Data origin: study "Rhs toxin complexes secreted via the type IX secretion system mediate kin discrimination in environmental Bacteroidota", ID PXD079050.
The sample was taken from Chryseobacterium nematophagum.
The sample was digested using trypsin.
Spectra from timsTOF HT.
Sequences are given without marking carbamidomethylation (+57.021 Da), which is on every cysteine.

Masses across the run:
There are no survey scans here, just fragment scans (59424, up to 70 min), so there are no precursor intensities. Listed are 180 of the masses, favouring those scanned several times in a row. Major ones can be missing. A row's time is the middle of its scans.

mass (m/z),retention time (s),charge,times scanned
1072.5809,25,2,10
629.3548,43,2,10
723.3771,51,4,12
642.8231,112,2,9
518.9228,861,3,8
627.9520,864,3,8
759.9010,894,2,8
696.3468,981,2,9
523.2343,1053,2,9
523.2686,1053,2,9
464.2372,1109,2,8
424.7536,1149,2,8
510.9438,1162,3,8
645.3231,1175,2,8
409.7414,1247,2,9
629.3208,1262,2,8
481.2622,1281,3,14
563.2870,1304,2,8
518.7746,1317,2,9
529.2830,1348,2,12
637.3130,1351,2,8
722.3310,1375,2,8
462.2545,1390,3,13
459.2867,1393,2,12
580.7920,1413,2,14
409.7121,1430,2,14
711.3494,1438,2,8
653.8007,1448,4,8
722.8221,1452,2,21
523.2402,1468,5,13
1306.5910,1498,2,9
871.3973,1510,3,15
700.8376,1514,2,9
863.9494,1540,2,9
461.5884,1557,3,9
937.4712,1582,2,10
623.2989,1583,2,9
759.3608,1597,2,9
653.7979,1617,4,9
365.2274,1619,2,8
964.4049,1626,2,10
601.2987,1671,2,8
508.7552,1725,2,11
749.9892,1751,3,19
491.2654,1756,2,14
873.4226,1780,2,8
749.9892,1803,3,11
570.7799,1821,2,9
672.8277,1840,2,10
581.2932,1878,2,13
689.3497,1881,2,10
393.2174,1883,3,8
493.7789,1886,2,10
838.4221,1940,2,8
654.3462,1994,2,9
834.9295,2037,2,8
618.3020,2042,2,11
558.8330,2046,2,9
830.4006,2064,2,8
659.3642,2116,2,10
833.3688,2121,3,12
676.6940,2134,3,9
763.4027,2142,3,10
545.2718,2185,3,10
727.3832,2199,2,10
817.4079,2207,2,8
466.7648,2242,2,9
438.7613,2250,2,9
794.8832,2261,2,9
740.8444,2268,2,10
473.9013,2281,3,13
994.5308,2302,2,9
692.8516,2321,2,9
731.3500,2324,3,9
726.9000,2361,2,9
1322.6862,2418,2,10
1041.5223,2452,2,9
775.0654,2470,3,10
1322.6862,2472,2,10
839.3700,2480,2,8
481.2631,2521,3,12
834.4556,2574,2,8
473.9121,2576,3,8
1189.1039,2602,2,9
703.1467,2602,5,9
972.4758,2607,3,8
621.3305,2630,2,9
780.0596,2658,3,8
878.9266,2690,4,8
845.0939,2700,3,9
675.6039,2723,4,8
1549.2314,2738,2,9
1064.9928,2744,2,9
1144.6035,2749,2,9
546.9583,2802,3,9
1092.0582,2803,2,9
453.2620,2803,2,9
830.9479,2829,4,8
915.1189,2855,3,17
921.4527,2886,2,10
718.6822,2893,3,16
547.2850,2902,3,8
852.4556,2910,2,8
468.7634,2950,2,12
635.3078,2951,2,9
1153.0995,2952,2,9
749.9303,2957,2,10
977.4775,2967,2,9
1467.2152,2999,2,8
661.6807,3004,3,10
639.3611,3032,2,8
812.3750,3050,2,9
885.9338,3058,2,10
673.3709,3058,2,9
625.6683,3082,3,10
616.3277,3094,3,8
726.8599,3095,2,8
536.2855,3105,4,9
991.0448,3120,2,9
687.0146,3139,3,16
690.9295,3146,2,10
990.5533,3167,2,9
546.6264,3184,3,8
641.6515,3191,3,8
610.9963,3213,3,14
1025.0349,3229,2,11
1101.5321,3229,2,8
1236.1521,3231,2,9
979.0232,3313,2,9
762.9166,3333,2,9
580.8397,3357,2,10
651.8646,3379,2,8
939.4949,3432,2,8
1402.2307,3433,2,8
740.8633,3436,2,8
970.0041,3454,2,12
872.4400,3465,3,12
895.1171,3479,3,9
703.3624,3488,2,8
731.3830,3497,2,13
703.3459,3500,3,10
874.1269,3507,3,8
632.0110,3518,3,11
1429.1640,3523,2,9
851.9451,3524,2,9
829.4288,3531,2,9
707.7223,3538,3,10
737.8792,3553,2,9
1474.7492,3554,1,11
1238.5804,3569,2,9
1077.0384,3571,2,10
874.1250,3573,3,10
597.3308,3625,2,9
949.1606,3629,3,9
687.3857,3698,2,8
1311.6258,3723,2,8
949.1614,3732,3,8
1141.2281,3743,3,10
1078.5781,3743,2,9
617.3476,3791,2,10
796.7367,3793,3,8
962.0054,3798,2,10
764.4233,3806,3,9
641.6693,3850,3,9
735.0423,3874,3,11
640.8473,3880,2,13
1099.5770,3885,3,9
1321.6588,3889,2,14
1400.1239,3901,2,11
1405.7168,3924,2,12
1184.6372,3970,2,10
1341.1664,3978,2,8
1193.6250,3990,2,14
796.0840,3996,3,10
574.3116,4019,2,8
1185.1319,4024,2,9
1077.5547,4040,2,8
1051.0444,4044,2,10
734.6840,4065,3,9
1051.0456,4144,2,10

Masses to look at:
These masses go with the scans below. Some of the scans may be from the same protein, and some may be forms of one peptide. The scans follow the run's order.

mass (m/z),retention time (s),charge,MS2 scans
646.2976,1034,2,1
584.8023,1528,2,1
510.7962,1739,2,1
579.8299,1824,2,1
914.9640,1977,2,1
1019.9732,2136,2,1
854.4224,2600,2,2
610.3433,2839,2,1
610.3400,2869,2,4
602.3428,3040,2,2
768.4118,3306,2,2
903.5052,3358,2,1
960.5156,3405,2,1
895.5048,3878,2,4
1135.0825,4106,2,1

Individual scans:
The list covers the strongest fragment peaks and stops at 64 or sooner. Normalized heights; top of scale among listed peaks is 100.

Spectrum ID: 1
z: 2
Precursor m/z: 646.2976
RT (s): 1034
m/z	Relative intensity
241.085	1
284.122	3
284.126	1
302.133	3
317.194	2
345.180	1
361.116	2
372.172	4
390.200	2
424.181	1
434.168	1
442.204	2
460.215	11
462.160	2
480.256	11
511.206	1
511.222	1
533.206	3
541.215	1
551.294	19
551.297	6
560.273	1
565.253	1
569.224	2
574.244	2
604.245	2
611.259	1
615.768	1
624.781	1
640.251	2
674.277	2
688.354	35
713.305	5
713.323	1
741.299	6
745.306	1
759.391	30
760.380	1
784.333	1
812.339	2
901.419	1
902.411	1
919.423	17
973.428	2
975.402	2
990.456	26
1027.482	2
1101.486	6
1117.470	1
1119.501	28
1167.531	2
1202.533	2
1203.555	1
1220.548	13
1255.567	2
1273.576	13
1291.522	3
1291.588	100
First choice: ATEACAHAYAAR
Estimated confidence: very high, 99%
Peak assignments:
* 317.194 = y3+
* 480.256 = y4+
* 551.294 = y5+
* 688.354 = y6+
* 759.391 = y7+
* 919.423 = y8+
* 460.215 = y8++
* 990.456 = y9+
* 1119.501 = y10+
* 1220.548 = y11+
* 302.133 = b3+
* 533.206 = b5+
* 604.245 = b6+
* 741.299 = b7+
* 812.339 = b8+
* 975.402 = b9+
* 1117.470 = b11+
* 973.428 = y9-NH3+
* 1101.486 = y10-H2O+
* 1202.533 = y11-H2O+
* 284.126 = b3-H2O+
* 713.305 = a7+
* 1291.588 = prec+
* 361.116 = int. EAC

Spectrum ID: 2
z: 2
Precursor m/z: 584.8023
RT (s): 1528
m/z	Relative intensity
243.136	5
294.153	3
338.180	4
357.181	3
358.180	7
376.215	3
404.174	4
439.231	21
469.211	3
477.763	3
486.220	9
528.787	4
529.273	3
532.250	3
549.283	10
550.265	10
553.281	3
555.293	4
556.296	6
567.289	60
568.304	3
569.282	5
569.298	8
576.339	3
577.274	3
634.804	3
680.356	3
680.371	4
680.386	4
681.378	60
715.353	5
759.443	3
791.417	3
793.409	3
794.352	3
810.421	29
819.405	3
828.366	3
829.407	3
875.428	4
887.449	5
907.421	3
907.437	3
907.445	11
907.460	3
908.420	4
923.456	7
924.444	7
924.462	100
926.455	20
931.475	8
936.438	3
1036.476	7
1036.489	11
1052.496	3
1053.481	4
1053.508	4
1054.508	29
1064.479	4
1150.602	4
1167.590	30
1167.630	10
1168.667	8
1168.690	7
First choice: unidentified

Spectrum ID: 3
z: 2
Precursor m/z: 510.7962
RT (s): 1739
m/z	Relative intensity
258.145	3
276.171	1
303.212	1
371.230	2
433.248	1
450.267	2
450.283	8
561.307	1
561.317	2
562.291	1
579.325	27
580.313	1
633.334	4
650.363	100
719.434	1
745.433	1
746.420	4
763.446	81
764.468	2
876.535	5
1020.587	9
First choice: SGIIAEFKR
Estimated confidence: very high, 99%
Peak assignments:
* 303.212 = y2+
* 450.283 = y3+
* 579.325 = y4+
* 650.363 = y5+
* 763.446 = y6+
* 876.535 = y7+
* 258.145 = b3+
* 371.230 = b4+
* 561.317 = y4-H2O+
* 562.291 = y4-NH3+
* 633.334 = y5-NH3+
* 745.433 = y6-H2O+
* 746.420 = y6-NH3+
* 1020.587 = prec+
* 276.171 = int. FK

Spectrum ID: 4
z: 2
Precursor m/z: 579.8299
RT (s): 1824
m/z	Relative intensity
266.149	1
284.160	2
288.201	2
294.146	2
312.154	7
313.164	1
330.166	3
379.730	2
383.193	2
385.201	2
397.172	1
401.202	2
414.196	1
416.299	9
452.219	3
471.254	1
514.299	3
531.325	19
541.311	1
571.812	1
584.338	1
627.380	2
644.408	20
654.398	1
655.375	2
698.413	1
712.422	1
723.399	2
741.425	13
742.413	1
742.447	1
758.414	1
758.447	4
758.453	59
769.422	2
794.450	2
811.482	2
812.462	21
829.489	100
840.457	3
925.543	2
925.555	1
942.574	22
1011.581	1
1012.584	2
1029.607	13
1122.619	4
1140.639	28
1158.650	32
First choice: unassigned

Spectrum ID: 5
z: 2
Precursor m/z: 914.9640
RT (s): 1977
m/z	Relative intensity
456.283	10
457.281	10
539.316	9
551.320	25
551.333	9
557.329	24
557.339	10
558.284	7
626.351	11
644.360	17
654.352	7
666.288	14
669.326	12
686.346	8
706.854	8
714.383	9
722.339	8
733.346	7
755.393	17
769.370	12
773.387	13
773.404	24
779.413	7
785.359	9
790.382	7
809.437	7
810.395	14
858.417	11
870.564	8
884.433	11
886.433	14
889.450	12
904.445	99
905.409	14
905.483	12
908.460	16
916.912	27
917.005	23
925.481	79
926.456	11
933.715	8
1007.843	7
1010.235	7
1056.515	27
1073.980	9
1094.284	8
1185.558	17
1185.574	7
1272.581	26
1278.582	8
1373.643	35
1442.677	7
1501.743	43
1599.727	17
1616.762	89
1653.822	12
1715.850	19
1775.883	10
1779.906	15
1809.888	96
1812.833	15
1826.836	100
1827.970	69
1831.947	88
First choice: LVDKTSEMPNYYQLK
Estimated confidence: very high, 99%
Peak assignments:
* 551.320 = y4+
* 714.383 = y5+
* 925.481 = y7+
* 1056.515 = y8+
* 1185.558 = y9+
* 1272.581 = y10+
* 1373.643 = y11+
* 1501.743 = y12+
* 1616.762 = y13+
* 1715.850 = y14+
* 858.417 = y14++
* 456.283 = b4+
* 557.329 = b5+
* 644.360 = b6+
* 773.404 = b7+
* 904.445 = b8+
* 558.284 = b10++
* 1278.582 = b11+
* 785.359 = b13++
* 908.460 = y7-NH3+
* 1599.727 = y13-NH3+
* 539.316 = b5-H2O+
* 626.351 = b6-H2O+
* 755.393 = b7-H2O+
* 886.433 = b8-H2O+
* 666.288 = int. PNYYQ

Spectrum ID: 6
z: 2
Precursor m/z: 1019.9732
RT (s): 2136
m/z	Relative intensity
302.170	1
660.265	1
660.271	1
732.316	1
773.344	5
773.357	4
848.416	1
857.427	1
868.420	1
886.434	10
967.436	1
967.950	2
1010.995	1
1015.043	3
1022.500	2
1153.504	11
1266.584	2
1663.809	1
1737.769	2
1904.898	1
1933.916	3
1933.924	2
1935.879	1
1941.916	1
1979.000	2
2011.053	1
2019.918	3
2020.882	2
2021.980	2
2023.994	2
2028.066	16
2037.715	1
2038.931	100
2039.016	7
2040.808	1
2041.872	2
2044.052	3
First choice: MEDLKDDSGISPEEFAQK
Estimated confidence: low, 60%
Peak assignments:
* 848.416 = y7+
* 1663.809 = y15+
* 732.316 = b6+
* 2038.931 = prec+

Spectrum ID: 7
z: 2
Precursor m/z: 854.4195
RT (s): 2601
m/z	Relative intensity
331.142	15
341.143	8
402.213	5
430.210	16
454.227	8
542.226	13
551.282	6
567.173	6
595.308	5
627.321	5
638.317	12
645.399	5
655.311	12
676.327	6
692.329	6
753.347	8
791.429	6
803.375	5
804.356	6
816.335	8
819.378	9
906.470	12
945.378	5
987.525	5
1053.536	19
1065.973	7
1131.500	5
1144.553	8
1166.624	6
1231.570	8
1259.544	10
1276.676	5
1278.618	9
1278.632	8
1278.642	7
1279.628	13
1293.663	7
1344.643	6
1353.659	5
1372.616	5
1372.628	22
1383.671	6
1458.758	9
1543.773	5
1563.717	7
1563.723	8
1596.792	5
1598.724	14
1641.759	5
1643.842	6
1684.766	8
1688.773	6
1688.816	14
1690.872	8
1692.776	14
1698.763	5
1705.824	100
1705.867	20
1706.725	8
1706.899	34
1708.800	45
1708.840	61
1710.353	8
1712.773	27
First choice: YSYQIFNM[+15.9949]SGQIIK
Estimated confidence: high, 90%
Peak assignments:
* 645.399 = y6+
* 906.470 = y8+
* 1053.536 = y9+
* 1166.624 = y10+
* 542.226 = b4+
* 655.311 = b5+
* 1276.676 = y11-H2O+

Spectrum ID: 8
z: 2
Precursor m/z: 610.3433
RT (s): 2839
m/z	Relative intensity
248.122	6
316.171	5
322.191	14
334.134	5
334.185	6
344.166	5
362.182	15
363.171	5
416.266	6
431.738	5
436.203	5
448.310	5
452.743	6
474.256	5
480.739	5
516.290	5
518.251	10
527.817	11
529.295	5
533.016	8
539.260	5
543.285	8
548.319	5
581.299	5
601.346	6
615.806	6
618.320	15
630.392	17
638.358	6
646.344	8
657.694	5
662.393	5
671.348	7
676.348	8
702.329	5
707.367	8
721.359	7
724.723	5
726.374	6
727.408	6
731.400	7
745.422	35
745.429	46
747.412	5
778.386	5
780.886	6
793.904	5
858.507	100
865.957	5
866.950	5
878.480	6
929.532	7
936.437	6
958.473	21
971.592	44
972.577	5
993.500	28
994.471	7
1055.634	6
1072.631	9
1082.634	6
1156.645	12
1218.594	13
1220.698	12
First choice: M[+15.9949]TILDTIIQR
Estimated confidence: very high, 99%
Peak assignments:
* 416.266 = y3+
* 630.392 = y5+
* 745.422 = y6+
* 858.507 = y7+
* 971.592 = y8+
* 1072.631 = y9+
* 727.408 = y6-H2O+
* 527.817 = y9-H2O++
* 344.166 = b3-H2O+
* 334.185 = a3+
* 601.346 = prec-H2O++

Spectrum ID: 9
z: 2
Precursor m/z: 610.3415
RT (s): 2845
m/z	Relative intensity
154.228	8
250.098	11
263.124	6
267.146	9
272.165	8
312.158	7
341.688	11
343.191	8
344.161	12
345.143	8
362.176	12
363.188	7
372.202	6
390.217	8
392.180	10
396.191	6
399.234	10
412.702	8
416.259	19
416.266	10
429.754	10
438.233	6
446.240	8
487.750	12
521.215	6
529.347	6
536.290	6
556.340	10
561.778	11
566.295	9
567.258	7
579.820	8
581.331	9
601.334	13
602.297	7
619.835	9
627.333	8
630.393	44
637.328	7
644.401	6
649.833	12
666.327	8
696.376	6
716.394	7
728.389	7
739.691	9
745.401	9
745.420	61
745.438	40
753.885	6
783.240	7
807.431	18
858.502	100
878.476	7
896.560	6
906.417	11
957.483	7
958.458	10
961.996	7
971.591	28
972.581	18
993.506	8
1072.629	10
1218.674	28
Same precursor as scan 8 and at about the same time. Shared peaks include scan 8's y3+, y5+, y6+, y7+, y8+ and y9+.
First choice: M[+15.9949]TILDTIIQR
Estimated confidence: very high, 99%
Peak assignments:
* 416.259 = y3+
* 529.347 = y4+
* 630.393 = y5+
* 745.420 = y6+
* 858.502 = y7+
* 429.754 = y7++
* 971.591 = y8+
* 1072.629 = y9+
* 362.176 = b3+
* 399.234 = y3-NH3+
* 728.389 = y6-NH3+
* 344.161 = b3-H2O+
* 627.333 = b6-CH4SO+
* 601.334 = prec-H2O++

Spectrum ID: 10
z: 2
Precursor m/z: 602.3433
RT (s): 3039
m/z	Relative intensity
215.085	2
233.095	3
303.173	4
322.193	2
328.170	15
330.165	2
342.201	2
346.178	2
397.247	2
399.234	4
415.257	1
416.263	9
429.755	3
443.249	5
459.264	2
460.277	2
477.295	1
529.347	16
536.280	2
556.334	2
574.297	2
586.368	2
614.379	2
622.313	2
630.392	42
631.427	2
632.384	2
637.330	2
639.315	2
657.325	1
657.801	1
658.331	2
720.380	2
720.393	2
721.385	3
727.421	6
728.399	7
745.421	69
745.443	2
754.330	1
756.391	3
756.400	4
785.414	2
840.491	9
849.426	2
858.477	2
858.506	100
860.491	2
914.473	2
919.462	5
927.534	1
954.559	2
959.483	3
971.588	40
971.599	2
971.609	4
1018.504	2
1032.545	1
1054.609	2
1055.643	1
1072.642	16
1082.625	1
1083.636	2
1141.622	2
Against scan 9, this peptide measures about 16.00 Da lighter. Recurring here: scan 9's y3+, y4+, y5+, y6+, y7+, y7++, y8+ and y9+. Moved by the same mass: scan 9's b3+ to 346.178.
First choice: MTILDTIIQR
Estimated confidence: very high, 99%
Peak assignments:
* 303.173 = y2+
* 416.263 = y3+
* 529.347 = y4+
* 630.392 = y5+
* 745.421 = y6+
* 858.506 = y7+
* 429.755 = y7++
* 971.588 = y8+
* 1072.642 = y9+
* 233.095 = b2+
* 346.178 = b3+
* 459.264 = b4+
* 574.297 = b5+
* 399.234 = y3-NH3+
* 727.421 = y6-H2O+
* 728.399 = y6-NH3+
* 840.491 = y7-H2O+
* 954.559 = y8-NH3+
* 477.295 = y8-H2O++
* 1054.609 = y9-H2O+
* 215.085 = b2-H2O+
* 328.170 = b3-H2O+
* 657.325 = b6-H2O+
* 330.165 = int. LDT
* 342.201 = int. ILD
* 443.249 = int. TILD

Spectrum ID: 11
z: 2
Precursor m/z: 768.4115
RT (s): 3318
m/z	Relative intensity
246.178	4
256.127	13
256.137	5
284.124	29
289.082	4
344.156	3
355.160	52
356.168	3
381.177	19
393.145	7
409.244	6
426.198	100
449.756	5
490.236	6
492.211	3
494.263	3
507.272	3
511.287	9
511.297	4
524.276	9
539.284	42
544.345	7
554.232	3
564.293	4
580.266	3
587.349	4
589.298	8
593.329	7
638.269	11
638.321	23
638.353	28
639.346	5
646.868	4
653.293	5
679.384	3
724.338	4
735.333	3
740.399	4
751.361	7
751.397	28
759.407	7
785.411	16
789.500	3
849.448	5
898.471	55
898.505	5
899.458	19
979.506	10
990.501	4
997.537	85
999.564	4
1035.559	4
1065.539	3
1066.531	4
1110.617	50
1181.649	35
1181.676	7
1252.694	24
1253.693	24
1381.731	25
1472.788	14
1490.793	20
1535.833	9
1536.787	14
First choice: no confident match

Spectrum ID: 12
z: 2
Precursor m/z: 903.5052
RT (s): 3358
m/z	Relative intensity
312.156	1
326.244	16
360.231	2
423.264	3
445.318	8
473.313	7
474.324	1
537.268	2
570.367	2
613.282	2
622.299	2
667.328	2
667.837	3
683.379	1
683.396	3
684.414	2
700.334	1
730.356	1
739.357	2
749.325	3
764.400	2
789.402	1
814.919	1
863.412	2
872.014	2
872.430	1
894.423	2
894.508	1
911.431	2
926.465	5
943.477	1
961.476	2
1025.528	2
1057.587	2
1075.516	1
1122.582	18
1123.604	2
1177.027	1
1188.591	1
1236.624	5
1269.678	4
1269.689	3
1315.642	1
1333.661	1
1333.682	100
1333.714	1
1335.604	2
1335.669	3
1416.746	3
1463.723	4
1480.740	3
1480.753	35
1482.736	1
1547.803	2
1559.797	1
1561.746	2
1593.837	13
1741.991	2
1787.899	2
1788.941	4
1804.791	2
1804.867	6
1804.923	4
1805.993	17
First choice: IVLFPNPVENM[+15.9949]LYIK
Estimated confidence: very high, 99%
Peak assignments:
* 423.264 = y3+
* 683.379 = y5+
* 926.465 = y7+
* 1025.528 = y8+
* 1122.582 = y9+
* 1236.624 = y10+
* 1333.682 = y11+
* 1480.753 = y12+
* 1593.837 = y13+
* 326.244 = b3+
* 473.313 = b4+
* 570.367 = b5+
* 684.414 = b6+
* 1123.604 = b10+
* 1269.689 = y11-CH4SO+
* 1416.746 = y12-CH4SO+
* 1463.723 = y12-NH3+
* 445.318 = a4+
* 1805.993 = prec+
* 360.231 = int. VLF
* 537.268 = int. PNPVE
* 700.334 = int. PVENM[+15.9949]L

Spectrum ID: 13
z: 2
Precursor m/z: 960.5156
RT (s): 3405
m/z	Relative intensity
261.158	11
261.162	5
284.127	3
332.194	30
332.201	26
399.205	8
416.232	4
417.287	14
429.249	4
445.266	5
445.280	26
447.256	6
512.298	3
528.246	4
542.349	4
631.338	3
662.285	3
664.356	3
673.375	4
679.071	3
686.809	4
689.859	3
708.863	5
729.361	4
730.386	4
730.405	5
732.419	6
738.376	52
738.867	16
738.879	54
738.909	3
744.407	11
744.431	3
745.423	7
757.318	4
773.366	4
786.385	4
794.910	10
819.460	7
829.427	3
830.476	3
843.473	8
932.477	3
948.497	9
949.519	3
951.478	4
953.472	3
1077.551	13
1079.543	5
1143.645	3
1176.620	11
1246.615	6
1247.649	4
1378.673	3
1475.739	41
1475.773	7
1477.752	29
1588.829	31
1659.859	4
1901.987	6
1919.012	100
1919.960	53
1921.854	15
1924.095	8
First choice: LFALPMAVEESSVVAAASK
Estimated confidence: very high, 99%
Peak assignments:
* 447.256 = y5+
* 732.419 = y8+
* 819.460 = y9+
* 948.497 = y10+
* 1077.551 = y11+
* 1176.620 = y12+
* 1247.649 = y13+
* 1378.673 = y14+
* 689.859 = y14++
* 1475.739 = y15+
* 738.376 = y15++
* 1588.829 = y16+
* 794.910 = y16++
* 1659.859 = y17+
* 261.162 = b2+
* 332.194 = b3+
* 445.280 = b4+
* 673.375 = b6+
* 744.407 = b7+
* 843.473 = b8+
* 429.249 = y5-H2O+
* 729.361 = y15-H2O++
* 417.287 = a4+
* 399.205 = int. PMAV
* 528.246 = int. PMAVE
* 738.879 = y15++ iso1

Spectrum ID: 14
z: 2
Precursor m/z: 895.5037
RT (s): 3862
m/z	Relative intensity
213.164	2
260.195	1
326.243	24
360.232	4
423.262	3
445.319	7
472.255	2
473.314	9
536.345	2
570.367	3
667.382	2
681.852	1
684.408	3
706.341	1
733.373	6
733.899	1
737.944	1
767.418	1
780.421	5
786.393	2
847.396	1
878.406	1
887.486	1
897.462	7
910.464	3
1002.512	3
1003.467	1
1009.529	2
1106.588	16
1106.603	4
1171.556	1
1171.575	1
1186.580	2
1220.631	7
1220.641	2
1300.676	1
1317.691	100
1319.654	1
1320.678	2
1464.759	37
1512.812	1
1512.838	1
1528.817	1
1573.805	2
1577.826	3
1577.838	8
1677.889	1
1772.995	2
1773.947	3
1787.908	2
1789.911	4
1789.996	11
Relative to scan 12, this peptide measures about 16.00 Da lighter. The peaks in common include scan 12's b3+, b4+, b5+, b6+ and y3+. Shifted by that mass: scan 12's y5+ to 667.382, y7+ to 910.464, y8+ to 1009.529, y9+ to 1106.588, y10+ to 1220.631.
First choice: IVLFPNPVENMLYIK
Estimated confidence: very high, 99%
Peak assignments:
* 260.195 = y2+
* 423.262 = y3+
* 536.345 = y4+
* 667.382 = y5+
* 910.464 = y7+
* 1009.529 = y8+
* 1106.588 = y9+
* 1220.631 = y10+
* 1317.691 = y11+
* 1464.759 = y12+
* 1577.838 = y13+
* 213.164 = b2+
* 326.243 = b3+
* 473.314 = b4+
* 570.367 = b5+
* 684.408 = b6+
* 1300.676 = y11-NH3+
* 780.421 = y13-H2O++
* 1512.812 = b13-H2O+
* 445.319 = a4+
* 1789.996 = prec+
* 472.255 = int. LFPN

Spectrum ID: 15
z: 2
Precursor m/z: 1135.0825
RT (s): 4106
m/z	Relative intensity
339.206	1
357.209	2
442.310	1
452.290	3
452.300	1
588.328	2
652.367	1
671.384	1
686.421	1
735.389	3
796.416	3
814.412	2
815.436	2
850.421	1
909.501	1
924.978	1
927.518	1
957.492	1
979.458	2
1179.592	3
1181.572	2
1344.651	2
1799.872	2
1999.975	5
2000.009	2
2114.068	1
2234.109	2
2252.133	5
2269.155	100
First choice: GVLSIAESGIYSIEDFHYLR
Estimated confidence: high, 90%
Peak assignments:
* 588.328 = y4+
* 735.389 = y5+
* 850.421 = y6+
* 979.458 = y7+
* 1179.592 = y9+
* 1799.872 = y15+
* 1999.975 = y17+
* 357.209 = b4+
* 927.518 = b10+
* 339.206 = b4-H2O+
* 452.290 = b5-H2O+
* 652.367 = b7-H2O+
* 796.416 = b9-H2O+
* 909.501 = b10-H2O+
* 2269.155 = prec+

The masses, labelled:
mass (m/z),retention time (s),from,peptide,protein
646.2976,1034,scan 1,ATEACAHAYAAR,3-hydroxy-3-methylglutaryl coenzyme A reductase (A0A3M7L5U3)
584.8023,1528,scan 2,unknown,-
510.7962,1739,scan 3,SGIIAEFKR,trpC
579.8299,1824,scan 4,unknown,-
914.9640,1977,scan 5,LVDKTSEMPNYYQLK,3-hydroxy-3-methylglutaryl coenzyme A reductase (A0A3M7L5U3)
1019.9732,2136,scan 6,MEDLKDDSGISPEEFAQK (uncertain),"3-hydroxy-3-methylglutaryl coenzyme A reductase (A0A3M7L5U3), if the peptide is right"
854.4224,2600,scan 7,YSYQIFNM[+15.9949]SGQIIK,T9SS C-terminal target domain-containing protein (A0A3M7LE75)
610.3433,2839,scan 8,M[+15.9949]TILDTIIQR,trpC
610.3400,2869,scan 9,M[+15.9949]TILDTIIQR,trpC
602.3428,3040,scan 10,MTILDTIIQR,trpC
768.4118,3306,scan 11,unknown,-
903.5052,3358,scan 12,IVLFPNPVENM[+15.9949]LYIK,T9SS C-terminal target domain-containing protein (A0A3M7LE75)
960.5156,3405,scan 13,LFALPMAVEESSVVAAASK,3-hydroxy-3-methylglutaryl coenzyme A reductase (A0A3M7L5U3)
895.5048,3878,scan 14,IVLFPNPVENMLYIK,T9SS C-terminal target domain-containing protein (A0A3M7LE75)
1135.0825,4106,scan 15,GVLSIAESGIYSIEDFHYLR,trpC

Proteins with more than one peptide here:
- Scans 1, 5 and 13: 3 peptides of 3-hydroxy-3-methylglutaryl coenzyme A reductase (D1632_16765, A0A3M7L5U3). These scans cover residues 77-95, 165-179 and 302-313 of its 443 residues. Scan 6 may belong here too.
- Scans 3, 8, 9, 10 and 15: 3 peptides of Indole-3-glycerol phosphate synthase (trpC, A0A3M7LAN8). These scans cover residues 1-10, 48-56 and 208-227 of its 259 residues.
- Scans 7, 12 and 14: 2 peptides of T9SS C-terminal target domain-containing protein (D1632_00665, A0A3M7LE75). These scans cover residues 1096-1110 and 1117-1130 of its 1164 residues.